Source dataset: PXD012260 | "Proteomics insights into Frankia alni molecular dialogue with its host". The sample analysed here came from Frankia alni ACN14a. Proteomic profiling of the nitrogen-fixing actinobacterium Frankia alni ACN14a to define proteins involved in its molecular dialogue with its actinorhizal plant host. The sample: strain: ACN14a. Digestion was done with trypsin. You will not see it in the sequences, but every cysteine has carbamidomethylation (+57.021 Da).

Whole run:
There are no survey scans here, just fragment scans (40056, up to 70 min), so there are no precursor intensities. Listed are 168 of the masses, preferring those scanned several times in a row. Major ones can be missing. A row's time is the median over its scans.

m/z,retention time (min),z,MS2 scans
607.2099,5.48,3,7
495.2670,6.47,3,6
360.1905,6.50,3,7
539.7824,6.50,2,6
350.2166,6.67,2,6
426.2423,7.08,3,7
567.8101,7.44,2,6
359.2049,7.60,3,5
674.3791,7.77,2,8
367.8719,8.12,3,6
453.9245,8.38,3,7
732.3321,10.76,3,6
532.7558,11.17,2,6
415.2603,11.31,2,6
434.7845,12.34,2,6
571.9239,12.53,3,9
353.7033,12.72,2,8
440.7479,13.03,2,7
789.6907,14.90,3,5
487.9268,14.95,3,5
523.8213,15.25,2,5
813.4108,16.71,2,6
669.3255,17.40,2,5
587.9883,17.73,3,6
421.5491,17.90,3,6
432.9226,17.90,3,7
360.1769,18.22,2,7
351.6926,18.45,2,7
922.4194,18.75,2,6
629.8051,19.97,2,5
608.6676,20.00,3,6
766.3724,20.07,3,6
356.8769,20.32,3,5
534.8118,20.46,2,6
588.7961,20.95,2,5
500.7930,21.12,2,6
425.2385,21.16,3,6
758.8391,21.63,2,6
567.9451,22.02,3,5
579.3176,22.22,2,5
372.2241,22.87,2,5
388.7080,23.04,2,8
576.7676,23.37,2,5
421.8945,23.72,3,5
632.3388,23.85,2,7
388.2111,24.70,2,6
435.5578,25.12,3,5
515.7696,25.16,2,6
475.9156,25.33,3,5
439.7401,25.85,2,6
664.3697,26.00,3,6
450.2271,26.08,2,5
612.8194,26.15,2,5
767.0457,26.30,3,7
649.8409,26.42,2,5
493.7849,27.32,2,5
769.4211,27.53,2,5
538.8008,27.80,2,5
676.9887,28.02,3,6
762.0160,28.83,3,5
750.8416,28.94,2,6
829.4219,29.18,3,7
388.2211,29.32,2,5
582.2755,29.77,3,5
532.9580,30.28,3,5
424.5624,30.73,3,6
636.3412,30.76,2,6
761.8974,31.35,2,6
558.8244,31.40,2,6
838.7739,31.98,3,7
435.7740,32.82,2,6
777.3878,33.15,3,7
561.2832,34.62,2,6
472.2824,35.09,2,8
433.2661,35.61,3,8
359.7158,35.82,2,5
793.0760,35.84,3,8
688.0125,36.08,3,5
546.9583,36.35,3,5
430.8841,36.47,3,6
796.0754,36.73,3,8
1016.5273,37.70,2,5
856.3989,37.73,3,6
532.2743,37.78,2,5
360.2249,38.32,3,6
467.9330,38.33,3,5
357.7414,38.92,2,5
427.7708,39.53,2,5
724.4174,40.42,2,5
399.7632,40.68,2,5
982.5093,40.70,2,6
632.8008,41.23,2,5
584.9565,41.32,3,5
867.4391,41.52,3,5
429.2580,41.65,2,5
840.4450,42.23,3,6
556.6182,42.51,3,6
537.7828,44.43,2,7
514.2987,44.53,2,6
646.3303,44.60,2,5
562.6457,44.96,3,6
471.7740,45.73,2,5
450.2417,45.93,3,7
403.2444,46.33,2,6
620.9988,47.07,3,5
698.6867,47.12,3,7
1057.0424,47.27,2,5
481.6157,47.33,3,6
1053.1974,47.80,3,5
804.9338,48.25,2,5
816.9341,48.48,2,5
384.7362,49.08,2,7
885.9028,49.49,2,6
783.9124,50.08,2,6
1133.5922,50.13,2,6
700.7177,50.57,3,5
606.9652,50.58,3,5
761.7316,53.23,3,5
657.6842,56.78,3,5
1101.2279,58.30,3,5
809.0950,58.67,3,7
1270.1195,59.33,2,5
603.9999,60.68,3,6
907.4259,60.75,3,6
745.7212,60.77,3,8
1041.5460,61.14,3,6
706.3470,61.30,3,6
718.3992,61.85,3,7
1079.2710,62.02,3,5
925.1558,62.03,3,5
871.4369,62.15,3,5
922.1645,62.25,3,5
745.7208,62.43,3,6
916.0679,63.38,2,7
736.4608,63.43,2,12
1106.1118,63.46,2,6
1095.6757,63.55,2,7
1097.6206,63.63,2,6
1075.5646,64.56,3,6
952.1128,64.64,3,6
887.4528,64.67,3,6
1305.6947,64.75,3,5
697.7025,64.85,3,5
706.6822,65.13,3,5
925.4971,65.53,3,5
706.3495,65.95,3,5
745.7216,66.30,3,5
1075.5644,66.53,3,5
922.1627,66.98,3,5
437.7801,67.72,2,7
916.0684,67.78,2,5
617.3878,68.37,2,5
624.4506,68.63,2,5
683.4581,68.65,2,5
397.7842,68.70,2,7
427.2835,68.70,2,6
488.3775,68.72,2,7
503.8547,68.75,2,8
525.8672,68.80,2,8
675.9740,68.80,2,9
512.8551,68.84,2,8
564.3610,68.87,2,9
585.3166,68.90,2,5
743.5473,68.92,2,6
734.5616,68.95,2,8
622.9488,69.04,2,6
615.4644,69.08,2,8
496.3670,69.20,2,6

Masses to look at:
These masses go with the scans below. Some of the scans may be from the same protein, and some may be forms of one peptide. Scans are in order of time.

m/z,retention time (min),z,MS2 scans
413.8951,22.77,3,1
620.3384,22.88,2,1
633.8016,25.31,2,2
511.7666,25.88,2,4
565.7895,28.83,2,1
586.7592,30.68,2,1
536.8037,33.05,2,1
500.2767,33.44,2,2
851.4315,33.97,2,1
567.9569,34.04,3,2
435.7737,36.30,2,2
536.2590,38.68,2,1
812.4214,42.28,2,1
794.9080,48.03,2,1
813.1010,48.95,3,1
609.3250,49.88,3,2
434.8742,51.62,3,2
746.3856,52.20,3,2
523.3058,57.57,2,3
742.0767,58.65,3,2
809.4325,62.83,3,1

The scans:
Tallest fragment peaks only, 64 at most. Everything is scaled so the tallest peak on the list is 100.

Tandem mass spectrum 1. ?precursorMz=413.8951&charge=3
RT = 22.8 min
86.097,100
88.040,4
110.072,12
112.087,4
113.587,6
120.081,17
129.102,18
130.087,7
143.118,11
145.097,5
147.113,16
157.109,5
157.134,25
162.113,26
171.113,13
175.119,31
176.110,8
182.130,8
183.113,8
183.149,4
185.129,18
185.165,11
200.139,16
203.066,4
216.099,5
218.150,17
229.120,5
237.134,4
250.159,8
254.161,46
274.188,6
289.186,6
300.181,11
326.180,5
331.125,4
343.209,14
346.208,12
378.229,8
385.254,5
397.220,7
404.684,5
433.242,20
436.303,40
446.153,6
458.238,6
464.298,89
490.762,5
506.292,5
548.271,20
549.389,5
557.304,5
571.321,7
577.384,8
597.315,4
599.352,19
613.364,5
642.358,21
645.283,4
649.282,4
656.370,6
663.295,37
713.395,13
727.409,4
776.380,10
Matches:
* RPPLLDDSGAAK (firm, 99%)
Protein: Maltooligosyl trehalose synthase ((1, 4)-alpha-D-glucan 1-alpha-D-glucosylmutase) (treY, Q0RNX0)
Peak identities: y(1) at 147.113 | y(2) at 218.150 | y(3) at 289.186 | y(3)^2+ at 145.097 | y(4) at 346.208 | y(5) at 433.242 | y(6) at 548.271 | y(7) at 663.295 | y(8) at 776.380 | b(2) at 254.161 | b(3)^2+ at 176.110 | b(4) at 464.298 | b(5) at 577.384 | y(1)-H2O at 129.102 | y(1)-NH3 at 130.087 | y(2)-H2O at 200.139 | y(7)-H2O at 645.283 | b(2)-NH3 at 237.134 | a(4) at 436.303 | a(5) at 549.389 | int. DS at 203.066 | int. SGA at 216.099 | int. LD at 229.120 | int. DSGA at 331.125 | immonium L/I at 86.097 | immonium D at 88.040 | immonium R-NH3 at 112.087

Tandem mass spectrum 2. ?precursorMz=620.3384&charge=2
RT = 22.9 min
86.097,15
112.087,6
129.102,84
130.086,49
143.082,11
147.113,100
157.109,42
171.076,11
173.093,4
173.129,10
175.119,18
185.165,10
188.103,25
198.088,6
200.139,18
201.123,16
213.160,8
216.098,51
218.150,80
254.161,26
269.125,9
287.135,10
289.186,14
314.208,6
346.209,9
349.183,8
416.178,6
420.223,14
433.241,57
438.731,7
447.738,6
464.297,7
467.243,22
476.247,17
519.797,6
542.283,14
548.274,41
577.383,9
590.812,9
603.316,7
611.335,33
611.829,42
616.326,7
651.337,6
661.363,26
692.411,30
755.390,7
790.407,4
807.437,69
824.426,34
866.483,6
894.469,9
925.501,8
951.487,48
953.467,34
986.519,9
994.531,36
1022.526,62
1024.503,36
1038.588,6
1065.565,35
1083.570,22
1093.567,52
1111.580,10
Same neutral mass as scan 1, at another charge and at about the same time. Shared peaks include that scan's b(2), b(4), b(5), y(1), y(2), y(3), y(4) and y(5).
Matches:
* RPPLLDDSGAAK (firm, 99%)
Protein: Maltooligosyl trehalose synthase ((1, 4)-alpha-D-glucan 1-alpha-D-glucosylmutase) (treY, Q0RNX0)
Peak identities: y(1) at 147.113 | y(2) at 218.150 | y(3) at 289.186 | y(4) at 346.209 | y(5) at 433.241 | y(10) at 986.519 | y(11) at 1083.570 | y(11)^2+ at 542.283 | b(2) at 254.161 | b(4) at 464.297 | b(5) at 577.383 | b(6) at 692.411 | b(7) at 807.437 | b(8) at 894.469 | b(8)^2+ at 447.738 | b(9) at 951.487 | b(9)^2+ at 476.247 | b(10) at 1022.526 | b(11) at 1093.567 | y(1)-H2O at 129.102 | y(1)-NH3 at 130.086 | y(2)-H2O at 200.139 | y(2)-NH3 at 201.123 | y(11)-H2O at 1065.565 | b(7)-NH3 at 790.407 | b(8)-H2O^2+ at 438.731 | b(9)-H2O^2+ at 467.243 | a(10) at 994.531 | precursor-H2O^2+ at 611.335 | precursor-NH3^2+ at 611.829 | int. AA at 143.082 | int. SGA-H2O at 198.088 | int. SGA at 216.098 | int. SGAA at 287.135 | int. PPLLDD at 651.337 | immonium L/I at 86.097 | immonium R-NH3 at 112.087

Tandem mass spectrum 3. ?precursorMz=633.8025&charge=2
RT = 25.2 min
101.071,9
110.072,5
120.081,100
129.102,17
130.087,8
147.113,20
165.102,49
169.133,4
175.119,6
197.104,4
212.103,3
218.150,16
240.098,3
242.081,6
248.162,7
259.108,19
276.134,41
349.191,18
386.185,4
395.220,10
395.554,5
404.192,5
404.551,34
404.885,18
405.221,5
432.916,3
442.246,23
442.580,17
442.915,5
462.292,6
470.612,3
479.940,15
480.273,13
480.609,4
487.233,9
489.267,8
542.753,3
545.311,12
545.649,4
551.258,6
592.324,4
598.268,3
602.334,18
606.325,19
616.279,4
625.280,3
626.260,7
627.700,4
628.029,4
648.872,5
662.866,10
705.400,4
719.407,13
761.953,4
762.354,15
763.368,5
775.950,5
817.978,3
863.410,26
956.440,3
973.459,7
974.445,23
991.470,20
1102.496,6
Matches:
* FQQTCGPVMAK (firm, 99%)
Protein: Maltooligosyl trehalose synthase ((1, 4)-alpha-D-glucan 1-alpha-D-glucosylmutase) (treY, Q0RNX0)
Peak identities: y(1) at 147.113 | y(2) at 218.150 | y(3) at 349.191 | y(5) at 545.311 | y(6) at 602.334 | y(8) at 863.410 | y(9) at 991.470 | b(2) at 276.134 | b(3) at 404.192 | y(1)-H2O at 129.102 | y(1)-NH3 at 130.087 | y(9)-H2O at 973.459 | y(9)-NH3 at 974.445 | y(10)-H2O^2+ at 551.258 | b(2)-NH3 at 259.108 | b(3)-H2O at 386.185 | b(4)-H2O at 487.233 | immonium Q at 101.071 | immonium F at 120.081

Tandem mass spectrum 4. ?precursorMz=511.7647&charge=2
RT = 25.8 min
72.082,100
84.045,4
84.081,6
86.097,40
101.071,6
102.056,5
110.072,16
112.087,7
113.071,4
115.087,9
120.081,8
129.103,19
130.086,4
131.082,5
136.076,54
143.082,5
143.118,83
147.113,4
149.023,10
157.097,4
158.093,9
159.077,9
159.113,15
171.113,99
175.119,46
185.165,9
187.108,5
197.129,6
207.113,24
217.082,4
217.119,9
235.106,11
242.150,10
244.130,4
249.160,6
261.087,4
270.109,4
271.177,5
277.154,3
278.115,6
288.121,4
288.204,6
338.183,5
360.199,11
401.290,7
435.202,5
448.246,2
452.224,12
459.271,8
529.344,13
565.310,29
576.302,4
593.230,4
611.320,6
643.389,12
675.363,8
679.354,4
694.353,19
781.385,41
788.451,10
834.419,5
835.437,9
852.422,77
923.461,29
Matches:
* VAASELNYR (firm, 99%)
Protein: Maltooligosyl trehalose synthase ((1, 4)-alpha-D-glucan 1-alpha-D-glucosylmutase) (treY, Q0RNX0)
Peak identities: y(1) at 175.119 | y(2) at 338.183 | y(3) at 452.224 | y(4) at 565.310 | y(5) at 694.353 | y(6) at 781.385 | y(7) at 852.422 | y(8) at 923.461 | b(2) at 171.113 | b(3) at 242.150 | y(1)-NH3 at 158.093 | y(3)-NH3 at 435.202 | y(7)-H2O at 834.419 | a(2) at 143.118 | int. AA-CO at 115.087 | int. AS-CO at 131.082 | int. AA at 143.082 | int. AS at 159.077 | int. SE at 217.082 | int. ASE-H2O at 270.109 | int. NY at 278.115 | int. ASE at 288.121 | immonium V at 72.082 | immonium E-H2O at 84.045 | immonium L/I at 86.097 | immonium E at 102.056 | immonium R-NH3 at 112.087 | immonium Y at 136.076

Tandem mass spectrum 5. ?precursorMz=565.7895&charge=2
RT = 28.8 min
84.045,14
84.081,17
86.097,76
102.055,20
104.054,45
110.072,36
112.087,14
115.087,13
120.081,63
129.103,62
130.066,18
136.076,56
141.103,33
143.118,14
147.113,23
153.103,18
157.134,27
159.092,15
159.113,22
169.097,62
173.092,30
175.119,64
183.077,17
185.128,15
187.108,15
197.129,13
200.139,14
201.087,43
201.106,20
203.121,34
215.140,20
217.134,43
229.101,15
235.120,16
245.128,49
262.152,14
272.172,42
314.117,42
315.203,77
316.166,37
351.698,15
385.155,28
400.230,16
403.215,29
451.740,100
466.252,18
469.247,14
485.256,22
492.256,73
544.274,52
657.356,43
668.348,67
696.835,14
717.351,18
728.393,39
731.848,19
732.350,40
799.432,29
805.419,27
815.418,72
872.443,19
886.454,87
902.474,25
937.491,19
Matches:
* FPAFTTGHPR (firm, 99%)
Protein: Maltooligosyl trehalose synthase ((1, 4)-alpha-D-glucan 1-alpha-D-glucosylmutase) (treY, Q0RNX0)
Peak identities: y(1) at 175.119 | y(2) at 272.172 | y(4) at 466.252 | y(6) at 668.348 | y(7) at 815.418 | y(8) at 886.454 | y(9)^2+ at 492.256 | b(2) at 245.128 | b(3) at 316.166 | a(2) at 217.134 | immonium H at 110.072 | immonium R-NH3 at 112.087 | immonium F at 120.081
Likely interfering peptide: EAMAALGGDPAK (2+, m/z 565.78): y(1) at 147.113 | b(2) at 201.087 | y(3) at 315.203 | y(6) at 544.274 | y(7) at 657.356 | y(8) at 728.393 | y(9) at 799.432

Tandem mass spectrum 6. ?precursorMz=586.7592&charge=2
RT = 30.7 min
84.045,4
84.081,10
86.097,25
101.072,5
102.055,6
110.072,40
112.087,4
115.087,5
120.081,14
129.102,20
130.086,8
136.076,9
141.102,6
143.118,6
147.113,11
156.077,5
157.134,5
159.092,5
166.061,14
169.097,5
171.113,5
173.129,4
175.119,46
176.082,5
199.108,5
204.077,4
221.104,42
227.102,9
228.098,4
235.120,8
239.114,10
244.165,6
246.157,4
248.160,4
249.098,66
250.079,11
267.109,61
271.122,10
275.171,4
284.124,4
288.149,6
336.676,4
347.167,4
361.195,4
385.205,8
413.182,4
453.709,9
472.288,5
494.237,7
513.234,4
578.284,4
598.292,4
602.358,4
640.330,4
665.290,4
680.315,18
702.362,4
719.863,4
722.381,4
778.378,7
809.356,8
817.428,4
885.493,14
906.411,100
Matches:
* EHPEWFGDR (firm, 99%)
Protein: Maltooligosyl trehalose synthase ((1, 4)-alpha-D-glucan 1-alpha-D-glucosylmutase) (treY, Q0RNX0)
Peak identities: y(1) at 175.119 | y(3) at 347.167 | y(4) at 494.237 | y(5) at 680.315 | y(6) at 809.356 | y(7) at 906.411 | y(7)^2+ at 453.709 | b(2) at 267.109 | y(8)-H2O^2+ at 513.234 | b(2)-H2O at 249.098 | a(1) at 102.055 | a(2) at 239.114 | int. PE-CO at 199.108 | int. PE at 227.102 | int. HP at 235.120 | int. PEW at 413.182 | immonium E-H2O at 84.045 | immonium H at 110.072 | immonium R-NH3 at 112.087 | immonium F at 120.081 | immonium W at 159.092

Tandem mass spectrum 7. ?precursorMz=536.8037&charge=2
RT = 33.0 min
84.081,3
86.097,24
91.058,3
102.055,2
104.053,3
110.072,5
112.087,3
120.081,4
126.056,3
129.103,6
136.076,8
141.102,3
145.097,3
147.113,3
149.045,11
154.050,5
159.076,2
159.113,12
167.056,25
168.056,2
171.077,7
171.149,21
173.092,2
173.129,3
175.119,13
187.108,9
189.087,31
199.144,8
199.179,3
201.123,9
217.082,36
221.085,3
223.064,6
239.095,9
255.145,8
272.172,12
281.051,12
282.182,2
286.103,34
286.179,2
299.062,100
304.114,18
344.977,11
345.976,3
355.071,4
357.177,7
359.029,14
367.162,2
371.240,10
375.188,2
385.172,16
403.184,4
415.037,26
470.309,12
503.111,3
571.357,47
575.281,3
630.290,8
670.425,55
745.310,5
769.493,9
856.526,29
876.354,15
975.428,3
Matches:
* SESVVTVVPR (firm, 99%)
Protein: Maltooligosyl trehalose synthase ((1, 4)-alpha-D-glucan 1-alpha-D-glucosylmutase) (treY, Q0RNX0)
Peak identities: y(1) at 175.119 | y(2) at 272.172 | y(3) at 371.240 | y(4) at 470.309 | y(5) at 571.357 | y(5)^2+ at 286.179 | y(6) at 670.425 | y(7) at 769.493 | y(8) at 856.526 | b(2) at 217.082 | b(3) at 304.114 | b(4) at 403.184 | y(2)-NH3 at 255.145 | b(3)-H2O at 286.103 | b(4)-H2O at 385.172 | a(2) at 189.087 | a(4) at 375.188 | int. SV-CO at 159.113 | int. VT-CO at 173.129 | int. SV at 187.108 | int. VT at 201.123 | immonium E at 102.055 | immonium R-NH3 at 112.087
Likely interfering peptide: VVMDYYER (2+, m/z 537.75): b(2) at 199.144 | y(4) at 630.290 | y(5) at 745.310 | y(6) at 876.354 | y(7) at 975.428

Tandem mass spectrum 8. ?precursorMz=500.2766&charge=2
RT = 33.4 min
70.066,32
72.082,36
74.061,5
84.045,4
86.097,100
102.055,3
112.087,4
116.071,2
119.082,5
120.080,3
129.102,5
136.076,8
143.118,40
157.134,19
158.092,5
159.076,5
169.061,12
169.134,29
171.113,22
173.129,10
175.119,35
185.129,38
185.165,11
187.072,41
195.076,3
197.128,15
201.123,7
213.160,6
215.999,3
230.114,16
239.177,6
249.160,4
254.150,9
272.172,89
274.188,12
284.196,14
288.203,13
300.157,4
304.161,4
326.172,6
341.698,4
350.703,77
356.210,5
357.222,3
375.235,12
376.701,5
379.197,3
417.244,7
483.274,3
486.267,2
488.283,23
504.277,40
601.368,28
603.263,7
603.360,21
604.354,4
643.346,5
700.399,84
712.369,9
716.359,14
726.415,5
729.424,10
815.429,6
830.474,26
Matches:
* EGLPVETVR (good, 90%)
* LAVLSEDPR (speculative, 5%)
Another sequence also explains some of the peaks.
Protein: Phosphomethylpyrimidine synthase (thiC, Q0RSJ3)
Peak identities (best match): y(1) at 175.119 | y(2) at 274.188 | y(3) at 375.235 | y(4) at 504.277 | y(6) at 700.399 | y(6)^2+ at 350.703 | b(2) at 187.072 | b(3) at 300.157 | y(1)-NH3 at 158.092 | y(3)-H2O at 357.222 | y(4)-H2O at 486.267 | y(6)-H2O^2+ at 341.698 | b(2)-H2O at 169.061 | b(4)-H2O at 379.197 | a(1) at 102.055 | a(2) at 159.076 | int. PV-CO at 169.134 | int. TV-CO at 173.129 | int. PV at 197.128 | int. TV at 201.123 | int. PVE at 326.172 | immonium P at 70.066 | immonium V at 72.082 | immonium T at 74.061 | immonium E-H2O at 84.045 | immonium L/I at 86.097 | immonium R-NH3 at 112.087
Likely interfering peptide: AVTQLALER (2+, m/z 500.79): b(2) at 171.113 | y(2) at 304.161 | y(3) at 417.244 | y(4) at 488.283 | y(5) at 601.368 | y(6) at 729.424 | y(7) at 830.474

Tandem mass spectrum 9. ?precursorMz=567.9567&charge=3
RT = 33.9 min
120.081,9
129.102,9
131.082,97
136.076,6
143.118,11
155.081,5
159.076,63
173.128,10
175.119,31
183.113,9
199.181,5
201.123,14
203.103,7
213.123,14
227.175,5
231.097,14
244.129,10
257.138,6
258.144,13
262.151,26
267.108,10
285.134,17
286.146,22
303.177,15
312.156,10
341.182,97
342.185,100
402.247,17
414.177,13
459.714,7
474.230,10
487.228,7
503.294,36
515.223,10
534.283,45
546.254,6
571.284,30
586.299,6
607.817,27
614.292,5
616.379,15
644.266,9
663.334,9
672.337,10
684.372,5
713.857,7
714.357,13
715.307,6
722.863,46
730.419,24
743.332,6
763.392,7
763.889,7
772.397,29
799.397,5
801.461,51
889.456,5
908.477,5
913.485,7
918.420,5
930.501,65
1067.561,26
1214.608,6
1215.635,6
Matches:
* SAVTEFHEANLTVQR (firm, 99%)
Protein: Maltooligosyl trehalose synthase ((1, 4)-alpha-D-glucan 1-alpha-D-glucosylmutase) (treY, Q0RNX0)
Peak identities: y(1) at 175.119 | y(2) at 303.177 | y(3) at 402.247 | y(4) at 503.294 | y(5) at 616.379 | y(6) at 730.419 | y(7) at 801.461 | y(8) at 930.501 | y(9) at 1067.561 | y(9)^2+ at 534.283 | y(10)^2+ at 607.817 | y(11)^2+ at 672.337 | y(12)^2+ at 722.863 | y(13)^2+ at 772.397 | b(2) at 159.076 | b(3) at 258.144 | y(11)-H2O^2+ at 663.334 | y(12)-H2O^2+ at 713.857 | y(13)-H2O^2+ at 763.392 | y(13)-NH3^2+ at 763.889 | y(14)-NH3^2+ at 799.397 | b(4)-H2O at 341.182 | a(2) at 131.082 | int. VT-CO at 173.128 | int. VT-H2O at 183.113 | int. VT at 201.123 | int. TE-CO at 203.103 | int. TE at 231.097 | int. FH-CO at 257.138 | int. HE at 267.108 | int. FH at 285.134 | int. EFH at 414.177 | int. TEFH at 515.223 | immonium F at 120.081

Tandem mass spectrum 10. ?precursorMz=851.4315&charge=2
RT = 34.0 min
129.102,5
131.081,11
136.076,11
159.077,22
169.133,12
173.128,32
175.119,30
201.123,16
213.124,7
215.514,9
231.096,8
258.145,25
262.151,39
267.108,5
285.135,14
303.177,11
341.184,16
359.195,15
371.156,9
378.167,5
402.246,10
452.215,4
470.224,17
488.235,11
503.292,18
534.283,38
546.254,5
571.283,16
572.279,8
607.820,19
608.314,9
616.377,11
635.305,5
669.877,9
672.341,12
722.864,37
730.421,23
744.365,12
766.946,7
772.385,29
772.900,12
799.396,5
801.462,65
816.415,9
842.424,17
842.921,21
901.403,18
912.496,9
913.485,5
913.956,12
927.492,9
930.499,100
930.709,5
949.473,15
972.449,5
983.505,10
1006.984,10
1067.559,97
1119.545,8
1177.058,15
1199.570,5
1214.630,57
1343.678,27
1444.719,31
Same neutral mass as scan 9, in a different charge state and at about the same time. Shared peaks include scan 9's y(6), y(7), y(8), y(9), y(9)^2+, y(10)^2+, y(11)^2+ and y(12)^2+.
Matches:
* SAVTEFHEANLTVQR (firm, 99%)
Protein: Maltooligosyl trehalose synthase ((1, 4)-alpha-D-glucan 1-alpha-D-glucosylmutase) (treY, Q0RNX0)
Peak identities: y(1) at 175.119 | y(2) at 303.177 | y(3) at 402.246 | y(4) at 503.292 | y(5) at 616.377 | y(6) at 730.421 | y(7) at 801.462 | y(8) at 930.499 | y(9) at 1067.559 | y(9)^2+ at 534.283 | y(10) at 1214.630 | y(10)^2+ at 607.820 | y(11) at 1343.678 | y(11)^2+ at 672.341 | y(12) at 1444.719 | y(12)^2+ at 722.864 | b(2) at 159.077 | b(3) at 258.145 | b(4) at 359.195 | b(5) at 488.235 | b(6) at 635.305 | b(8) at 901.403 | b(9) at 972.449 | b(11) at 1199.570 | y(8)-H2O at 912.496 | y(8)-NH3 at 913.485 | y(14)-NH3^2+ at 799.396 | b(4)-H2O at 341.184 | b(5)-H2O at 470.224 | a(2) at 131.081 | precursor-H2O^2+ at 842.424 | precursor-NH3^2+ at 842.921 | int. VT-CO at 173.128 | int. VT at 201.123 | int. TE at 231.096 | int. HE at 267.108 | int. FH at 285.135 | int. TEF at 378.167

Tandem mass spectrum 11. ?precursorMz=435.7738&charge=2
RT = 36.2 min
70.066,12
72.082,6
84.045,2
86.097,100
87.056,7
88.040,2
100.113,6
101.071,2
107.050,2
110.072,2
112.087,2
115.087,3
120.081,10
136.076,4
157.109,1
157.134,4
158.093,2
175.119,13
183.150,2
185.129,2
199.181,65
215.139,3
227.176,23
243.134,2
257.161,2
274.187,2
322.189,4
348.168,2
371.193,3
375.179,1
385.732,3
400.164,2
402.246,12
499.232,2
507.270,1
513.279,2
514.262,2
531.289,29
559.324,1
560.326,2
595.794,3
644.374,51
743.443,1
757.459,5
Matches:
* LLIEQVR (firm, 99%)
Protein: Maltooligosyl trehalose synthase ((1, 4)-alpha-D-glucan 1-alpha-D-glucosylmutase) (treY, Q0RNX0)
Peak identities: y(1) at 175.119 | y(2) at 274.187 | y(3) at 402.246 | y(4) at 531.289 | y(5) at 644.374 | y(6) at 757.459 | b(2) at 227.176 | y(1)-H2O at 157.109 | y(1)-NH3 at 158.093 | y(2)-NH3 at 257.161 | y(4)-H2O at 513.279 | y(4)-NH3 at 514.262 | a(2) at 199.181 | int. IE-CO at 215.139 | int. IE at 243.134 | int. IEQ at 371.193 | immonium V at 72.082 | immonium E-H2O at 84.045 | immonium L/I at 86.097 | immonium Q at 101.071 | immonium R-NH3 at 112.087

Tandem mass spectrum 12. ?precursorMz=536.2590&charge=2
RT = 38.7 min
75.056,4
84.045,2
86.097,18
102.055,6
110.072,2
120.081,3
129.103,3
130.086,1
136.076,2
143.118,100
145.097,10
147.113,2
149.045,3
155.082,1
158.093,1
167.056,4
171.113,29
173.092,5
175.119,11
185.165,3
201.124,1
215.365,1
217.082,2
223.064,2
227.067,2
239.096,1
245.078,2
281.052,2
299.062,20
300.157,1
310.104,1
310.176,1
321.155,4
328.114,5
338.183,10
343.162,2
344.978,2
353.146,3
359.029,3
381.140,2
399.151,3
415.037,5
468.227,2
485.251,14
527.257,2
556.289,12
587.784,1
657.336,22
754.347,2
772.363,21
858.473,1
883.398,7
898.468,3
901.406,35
Matches:
* GIEDTAFYR (firm, 99%)
Protein: Maltooligosyl trehalose synthase ((1, 4)-alpha-D-glucan 1-alpha-D-glucosylmutase) (treY, Q0RNX0)
Peak identities: y(1) at 175.119 | y(2) at 338.183 | y(3) at 485.251 | y(4) at 556.289 | y(5) at 657.336 | y(6) at 772.363 | y(7) at 901.406 | b(2) at 171.113 | b(3) at 300.157 | y(1)-NH3 at 158.093 | y(2)-NH3 at 321.155 | y(3)-NH3 at 468.227 | y(6)-H2O at 754.347 | y(7)-H2O at 883.398 | a(2) at 143.118 | precursor-H2O^2+ at 527.257 | int. TA-CO at 145.097 | int. TA-H2O at 155.082 | int. TA at 173.092 | int. DT at 217.082 | int. ED-H2O at 227.067 | int. ED at 245.078 | immonium E-H2O at 84.045 | immonium L/I at 86.097 | immonium E at 102.055 | immonium F at 120.081 | immonium Y at 136.076

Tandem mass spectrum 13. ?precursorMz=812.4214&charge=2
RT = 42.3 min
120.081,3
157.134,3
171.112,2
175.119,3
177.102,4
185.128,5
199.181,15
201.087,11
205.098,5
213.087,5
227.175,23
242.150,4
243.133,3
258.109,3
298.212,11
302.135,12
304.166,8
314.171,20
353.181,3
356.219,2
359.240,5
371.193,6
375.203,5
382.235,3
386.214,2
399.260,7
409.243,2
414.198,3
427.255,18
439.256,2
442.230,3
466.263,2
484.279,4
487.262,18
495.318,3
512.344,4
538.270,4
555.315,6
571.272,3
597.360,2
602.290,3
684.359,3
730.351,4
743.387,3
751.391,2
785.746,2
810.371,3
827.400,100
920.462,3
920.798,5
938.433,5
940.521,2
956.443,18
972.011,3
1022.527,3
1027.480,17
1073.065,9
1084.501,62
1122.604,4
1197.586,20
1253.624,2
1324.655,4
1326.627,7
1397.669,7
Matches:
* LLAELGAEPGADTGGPR (firm, 99%)
Protein: Maltooligosyl trehalose synthase ((1, 4)-alpha-D-glucan 1-alpha-D-glucosylmutase) (treY, Q0RNX0)
Peak identities: y(1) at 175.119 | y(4) at 386.214 | y(5) at 487.262 | y(6) at 602.290 | y(8) at 730.351 | y(9) at 827.400 | y(10) at 956.443 | y(11) at 1027.480 | y(12) at 1084.501 | y(13) at 1197.586 | y(14) at 1326.627 | y(15) at 1397.669 | b(2) at 227.175 | b(3) at 298.212 | b(4) at 427.255 | b(6) at 597.360 | y(9)-NH3 at 810.371 | y(10)-H2O at 938.433 | b(4)-H2O at 409.243 | a(2) at 199.181 | a(4) at 399.260 | int. LA-CO at 157.134 | int. LG at 171.112 | int. LA at 185.128 | int. AE at 201.087 | int. LGA at 242.150 | int. EL at 243.133 | int. GAE at 258.109 | int. LAE at 314.171 | int. AELG at 371.193
Likely interfering peptide: HWSQVLTGTTAAAPDA (2+, m/z 813.40): y(3) at 302.135 | b(6) at 751.391 | b(12) at 1253.624 | b(13) at 1324.655

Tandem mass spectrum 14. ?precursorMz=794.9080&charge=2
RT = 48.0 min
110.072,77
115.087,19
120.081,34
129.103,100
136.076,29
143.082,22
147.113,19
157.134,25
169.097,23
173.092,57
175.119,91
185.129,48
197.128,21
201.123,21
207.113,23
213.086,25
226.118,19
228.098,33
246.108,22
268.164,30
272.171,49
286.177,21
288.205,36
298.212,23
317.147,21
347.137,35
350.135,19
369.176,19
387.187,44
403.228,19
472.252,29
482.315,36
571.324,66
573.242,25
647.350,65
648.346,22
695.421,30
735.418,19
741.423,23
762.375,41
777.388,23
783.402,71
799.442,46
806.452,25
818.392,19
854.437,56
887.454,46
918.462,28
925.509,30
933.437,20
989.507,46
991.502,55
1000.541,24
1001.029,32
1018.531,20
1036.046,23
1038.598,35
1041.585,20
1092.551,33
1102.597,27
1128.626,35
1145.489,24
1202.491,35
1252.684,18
Matches: not identified

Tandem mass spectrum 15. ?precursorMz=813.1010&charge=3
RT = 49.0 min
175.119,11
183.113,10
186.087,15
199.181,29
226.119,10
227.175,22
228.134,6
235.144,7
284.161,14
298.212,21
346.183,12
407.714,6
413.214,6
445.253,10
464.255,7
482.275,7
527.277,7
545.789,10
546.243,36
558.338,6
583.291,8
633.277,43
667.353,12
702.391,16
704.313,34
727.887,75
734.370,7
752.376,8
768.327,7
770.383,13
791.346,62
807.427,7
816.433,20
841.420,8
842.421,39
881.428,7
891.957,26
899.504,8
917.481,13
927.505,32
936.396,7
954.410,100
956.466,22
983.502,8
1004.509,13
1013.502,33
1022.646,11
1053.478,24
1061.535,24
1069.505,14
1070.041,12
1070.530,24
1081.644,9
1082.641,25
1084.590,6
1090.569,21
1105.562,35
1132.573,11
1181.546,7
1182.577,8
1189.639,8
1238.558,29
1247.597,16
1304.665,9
Matches:
* LIALNEVGGDPARFPAFTTGHPR isolated at M+1 (good, 90%)
Protein: Maltooligosyl trehalose synthase ((1, 4)-alpha-D-glucan 1-alpha-D-glucosylmutase) (treY, Q0RNX0)
Peak identities: y(1) at 175.119 | y(9) at 983.502 | y(13)^2+ at 727.887 | y(16)^2+ at 842.421 | y(17)^2+ at 891.957 | y(18)^2+ at 956.466 | y(19)^2+ at 1013.502 | y(20)^2+ at 1070.041 | y(21)^2+ at 1105.562 | b(2) at 227.175 | b(3) at 298.212 | y(20)-NH3^2+ at 1061.535 | a(2) at 199.181

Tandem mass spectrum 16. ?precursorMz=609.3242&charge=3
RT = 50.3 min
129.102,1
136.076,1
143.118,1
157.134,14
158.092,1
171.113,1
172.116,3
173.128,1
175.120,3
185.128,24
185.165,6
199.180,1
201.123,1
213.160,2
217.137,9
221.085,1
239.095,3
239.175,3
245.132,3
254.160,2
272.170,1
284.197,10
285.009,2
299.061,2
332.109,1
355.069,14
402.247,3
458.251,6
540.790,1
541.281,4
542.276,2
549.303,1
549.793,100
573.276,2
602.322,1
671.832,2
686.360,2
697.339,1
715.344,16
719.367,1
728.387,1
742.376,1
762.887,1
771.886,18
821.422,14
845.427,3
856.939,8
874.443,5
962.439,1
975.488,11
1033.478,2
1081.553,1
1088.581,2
Matches:
* LAVLSEDPRGWAEVAGR (firm, 99%)
Protein: Maltooligosyl trehalose synthase ((1, 4)-alpha-D-glucan 1-alpha-D-glucosylmutase) (treY, Q0RNX0)
Peak identities: y(1) at 175.120 | y(4) at 402.247 | y(6) at 602.322 | y(8) at 845.427 | y(10)^2+ at 549.793 | y(12)^2+ at 671.832 | y(13)^2+ at 715.344 | y(14)^2+ at 771.886 | y(15)^2+ at 821.422 | y(16)^2+ at 856.939 | b(2) at 185.128 | b(3) at 284.197 | b(7) at 728.387 | y(1)-NH3 at 158.092 | y(10)-NH3 at 1081.553 | y(10)-H2O^2+ at 540.790 | y(10)-NH3^2+ at 541.281 | y(14)-H2O^2+ at 762.887 | a(2) at 157.134 | int. AV-CO at 143.118 | int. AV at 171.113 | int. LS-CO at 173.128 | int. VL-CO at 185.165 | int. LS at 201.123 | int. VL at 213.160 | int. PR at 254.160 | int. SED at 332.109 | int. PRGWAE at 697.339

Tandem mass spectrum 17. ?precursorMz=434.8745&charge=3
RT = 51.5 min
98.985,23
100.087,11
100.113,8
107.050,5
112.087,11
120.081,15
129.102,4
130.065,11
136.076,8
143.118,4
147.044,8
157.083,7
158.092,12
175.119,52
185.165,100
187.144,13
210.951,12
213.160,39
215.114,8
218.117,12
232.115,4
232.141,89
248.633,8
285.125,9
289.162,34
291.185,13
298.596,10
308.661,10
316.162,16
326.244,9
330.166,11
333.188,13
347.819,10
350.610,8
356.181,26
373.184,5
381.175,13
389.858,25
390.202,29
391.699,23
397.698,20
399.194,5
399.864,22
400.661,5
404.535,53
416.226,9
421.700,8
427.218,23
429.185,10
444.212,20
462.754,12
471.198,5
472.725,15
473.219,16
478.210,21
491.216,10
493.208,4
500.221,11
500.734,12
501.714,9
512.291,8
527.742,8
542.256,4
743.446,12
Matches: no peptide assigned

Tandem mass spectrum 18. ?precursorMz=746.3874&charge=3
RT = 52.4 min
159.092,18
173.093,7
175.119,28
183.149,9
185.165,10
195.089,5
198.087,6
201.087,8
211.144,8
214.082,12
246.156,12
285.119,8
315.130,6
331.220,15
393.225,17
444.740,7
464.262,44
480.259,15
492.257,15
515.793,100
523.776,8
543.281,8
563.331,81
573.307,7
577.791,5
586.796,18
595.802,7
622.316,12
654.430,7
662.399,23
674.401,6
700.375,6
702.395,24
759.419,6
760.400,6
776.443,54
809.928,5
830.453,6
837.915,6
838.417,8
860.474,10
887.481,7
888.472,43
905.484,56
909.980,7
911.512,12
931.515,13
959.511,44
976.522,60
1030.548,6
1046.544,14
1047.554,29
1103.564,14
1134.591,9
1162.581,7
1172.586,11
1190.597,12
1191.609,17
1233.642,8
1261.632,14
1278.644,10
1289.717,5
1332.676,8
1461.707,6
Matches:
* ATYRPLWASGSAAENVVAFAR (firm, 99%)
Protein: Maltooligosyl trehalose synthase ((1, 4)-alpha-D-glucan 1-alpha-D-glucosylmutase) (treY, Q0RNX0)
Peak identities: y(1) at 175.119 | y(2) at 246.156 | y(3) at 393.225 | y(4) at 464.262 | y(5) at 563.331 | y(6) at 662.399 | y(7) at 776.443 | y(8) at 905.484 | y(9) at 976.522 | y(10) at 1047.554 | y(11) at 1134.591 | y(12) at 1191.609 | y(13) at 1278.644 | b(2) at 173.093 | b(4) at 492.257 | b(6) at 702.395 | b(7) at 888.472 | b(7)^2+ at 444.740 | b(8) at 959.511 | b(8)^2+ at 480.259 | b(9) at 1046.544 | b(9)^2+ at 523.776 | b(10) at 1103.564 | b(11) at 1190.597 | b(11)^2+ at 595.802 | b(12) at 1261.632 | b(13) at 1332.676 | b(14) at 1461.707 | b(16)^2+ at 837.915 | y(7)-NH3 at 759.419 | y(8)-H2O at 887.481 | b(10)-H2O^2+ at 543.281 | b(11)-H2O at 1172.586 | b(11)-H2O^2+ at 586.796 | b(12)-H2O^2+ at 622.316 | a(6) at 674.401 | a(7) at 860.474 | a(8) at 931.515 | a(12) at 1233.642 | int. PL-CO at 183.149 | int. AE at 201.087 | int. PL at 211.144 | int. AEN at 315.130 | immonium W at 159.092 | b(16)^2+ 13C at 838.417

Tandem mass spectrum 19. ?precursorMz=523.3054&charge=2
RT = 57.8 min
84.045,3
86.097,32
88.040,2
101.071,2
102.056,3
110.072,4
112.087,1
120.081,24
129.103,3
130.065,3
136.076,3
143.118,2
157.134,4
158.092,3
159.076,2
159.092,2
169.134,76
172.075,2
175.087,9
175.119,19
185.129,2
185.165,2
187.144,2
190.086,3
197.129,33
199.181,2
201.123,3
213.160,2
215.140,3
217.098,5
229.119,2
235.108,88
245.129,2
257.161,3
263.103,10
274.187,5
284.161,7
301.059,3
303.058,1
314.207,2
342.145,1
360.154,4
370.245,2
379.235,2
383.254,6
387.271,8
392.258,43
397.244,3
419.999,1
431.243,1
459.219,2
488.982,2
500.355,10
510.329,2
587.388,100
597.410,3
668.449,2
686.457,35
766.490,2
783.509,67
Matches:
* DFPVSLLVR (firm, 99%)
Protein: Maltooligosyl trehalose synthase ((1, 4)-alpha-D-glucan 1-alpha-D-glucosylmutase) (treY, Q0RNX0)
Peak identities: y(1) at 175.119 | y(2) at 274.187 | y(3) at 387.271 | y(4) at 500.355 | y(5) at 587.388 | y(6) at 686.457 | y(7) at 783.509 | y(7)^2+ at 392.258 | b(2) at 263.103 | b(3) at 360.154 | b(4) at 459.219 | y(1)-NH3 at 158.092 | y(2)-NH3 at 257.161 | y(3)-NH3 at 370.245 | y(6)-H2O at 668.449 | y(7)-H2O^2+ at 383.254 | b(3)-H2O at 342.145 | a(1) at 88.040 | a(2) at 235.108 | int. PV-CO at 169.134 | int. LV-CO at 185.165 | int. PV at 197.129 | int. SL at 201.123 | int. LV at 213.160 | int. FP at 245.129 | int. PVS at 284.161 | int. SLL at 314.207 | int. PVSL at 397.244 | int. PVSLL at 510.329 | immonium L/I at 86.097 | immonium R-NH3 at 112.087 | immonium F at 120.081

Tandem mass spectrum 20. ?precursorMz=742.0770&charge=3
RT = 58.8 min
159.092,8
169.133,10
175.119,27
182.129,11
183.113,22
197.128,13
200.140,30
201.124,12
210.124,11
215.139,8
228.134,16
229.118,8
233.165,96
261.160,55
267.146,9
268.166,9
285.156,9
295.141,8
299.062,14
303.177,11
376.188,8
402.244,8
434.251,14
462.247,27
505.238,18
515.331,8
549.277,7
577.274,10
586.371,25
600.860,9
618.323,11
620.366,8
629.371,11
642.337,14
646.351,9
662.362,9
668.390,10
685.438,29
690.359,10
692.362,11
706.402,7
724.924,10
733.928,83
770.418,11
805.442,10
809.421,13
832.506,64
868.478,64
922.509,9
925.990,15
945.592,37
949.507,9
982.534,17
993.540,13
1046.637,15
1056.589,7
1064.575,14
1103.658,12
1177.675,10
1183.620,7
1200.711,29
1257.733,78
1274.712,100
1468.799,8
Matches:
* LFLDPVAGHPLAALYQEITR (firm, 99%)
Protein: Maltooligosyl trehalose synthase ((1, 4)-alpha-D-glucan 1-alpha-D-glucosylmutase) (treY, Q0RNX0)
Peak identities: y(1) at 175.119 | y(5) at 646.351 | y(6) at 809.421 | y(7) at 922.509 | y(8) at 993.540 | y(9) at 1064.575 | y(10) at 1177.675 | y(11) at 1274.712 | y(13) at 1468.799 | y(14)^2+ at 770.418 | y(16)^2+ at 868.478 | y(17)^2+ at 925.990 | y(18)^2+ at 982.534 | b(2) at 261.160 | a(2) at 233.165 | int. VAG at 228.134 | int. PVA at 268.166 | int. FLD at 376.188 | int. PVAGH at 462.247 | int. PLAALY at 629.371

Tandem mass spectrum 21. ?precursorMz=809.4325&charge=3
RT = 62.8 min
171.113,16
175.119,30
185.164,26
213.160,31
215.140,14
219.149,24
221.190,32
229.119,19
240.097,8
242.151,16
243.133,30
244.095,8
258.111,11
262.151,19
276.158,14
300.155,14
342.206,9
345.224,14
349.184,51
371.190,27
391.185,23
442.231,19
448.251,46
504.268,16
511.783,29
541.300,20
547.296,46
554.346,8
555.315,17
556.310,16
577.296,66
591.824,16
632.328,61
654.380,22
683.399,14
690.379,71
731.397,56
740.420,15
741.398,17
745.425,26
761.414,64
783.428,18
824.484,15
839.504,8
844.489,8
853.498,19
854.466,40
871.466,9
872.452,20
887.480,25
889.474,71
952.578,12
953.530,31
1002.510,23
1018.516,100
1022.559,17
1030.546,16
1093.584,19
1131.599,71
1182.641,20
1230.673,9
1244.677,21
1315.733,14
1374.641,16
Matches: unknown
Part of the spectrum fits: LGIEAAVEAVSAALLEQAIEVSSR (3+, m/z 809.44): b(2) at 171.113 | y(1) at 175.119 | y(2) at 262.151 | y(3) at 349.184 | y(4) at 448.251 | b(6) at 555.315 | y(5) at 577.296 | b(7) at 654.380 | y(6) at 690.379 | y(7) at 761.414 | b(8) at 783.428 | b(9) at 854.466 | y(8) at 889.474 | b(10) at 953.530 | y(9) at 1018.516 | y(10) at 1131.599 | b(13) at 1182.641 | y(11) at 1244.677

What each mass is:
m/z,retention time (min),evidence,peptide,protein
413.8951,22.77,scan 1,RPPLLDDSGAAK,treY
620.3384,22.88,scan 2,RPPLLDDSGAAK,treY
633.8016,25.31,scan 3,FQQTCGPVMAK,treY
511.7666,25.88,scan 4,VAASELNYR,treY
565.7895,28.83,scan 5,FPAFTTGHPR,treY
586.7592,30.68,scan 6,EHPEWFGDR,treY
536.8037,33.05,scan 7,SESVVTVVPR,treY
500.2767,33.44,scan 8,EGLPVETVR,thiC
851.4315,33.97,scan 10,SAVTEFHEANLTVQR,treY
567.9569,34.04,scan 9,SAVTEFHEANLTVQR,treY
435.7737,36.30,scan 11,LLIEQVR,treY
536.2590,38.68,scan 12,GIEDTAFYR,treY
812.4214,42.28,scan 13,LLAELGAEPGADTGGPR,treY
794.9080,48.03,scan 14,unassigned,-
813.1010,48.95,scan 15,LIALNEVGGDPARFPAFTTGHPR isolated at M+1,treY
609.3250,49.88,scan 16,LAVLSEDPRGWAEVAGR,treY
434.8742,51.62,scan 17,unassigned,-
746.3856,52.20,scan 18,ATYRPLWASGSAAENVVAFAR,treY
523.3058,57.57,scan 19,DFPVSLLVR,treY
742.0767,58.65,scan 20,LFLDPVAGHPLAALYQEITR,treY
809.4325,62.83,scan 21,unassigned,-

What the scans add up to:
- Scans 1, 2, 3, 4, 5, 6, 7, 9, 10, 11, 12, 13, 15, 16, 18, 19 and 20: 15 peptides of Maltooligosyl trehalose synthase ((1, 4)-alpha-D-glucan 1-alpha-D-glucosylmutase) (treY, Q0RNX0). These scans cover residues 197-205, 230-236, 303-322, 438-457, 461-498, 522-538, 681-709, 722-761 and 806-814 of its 815 residues.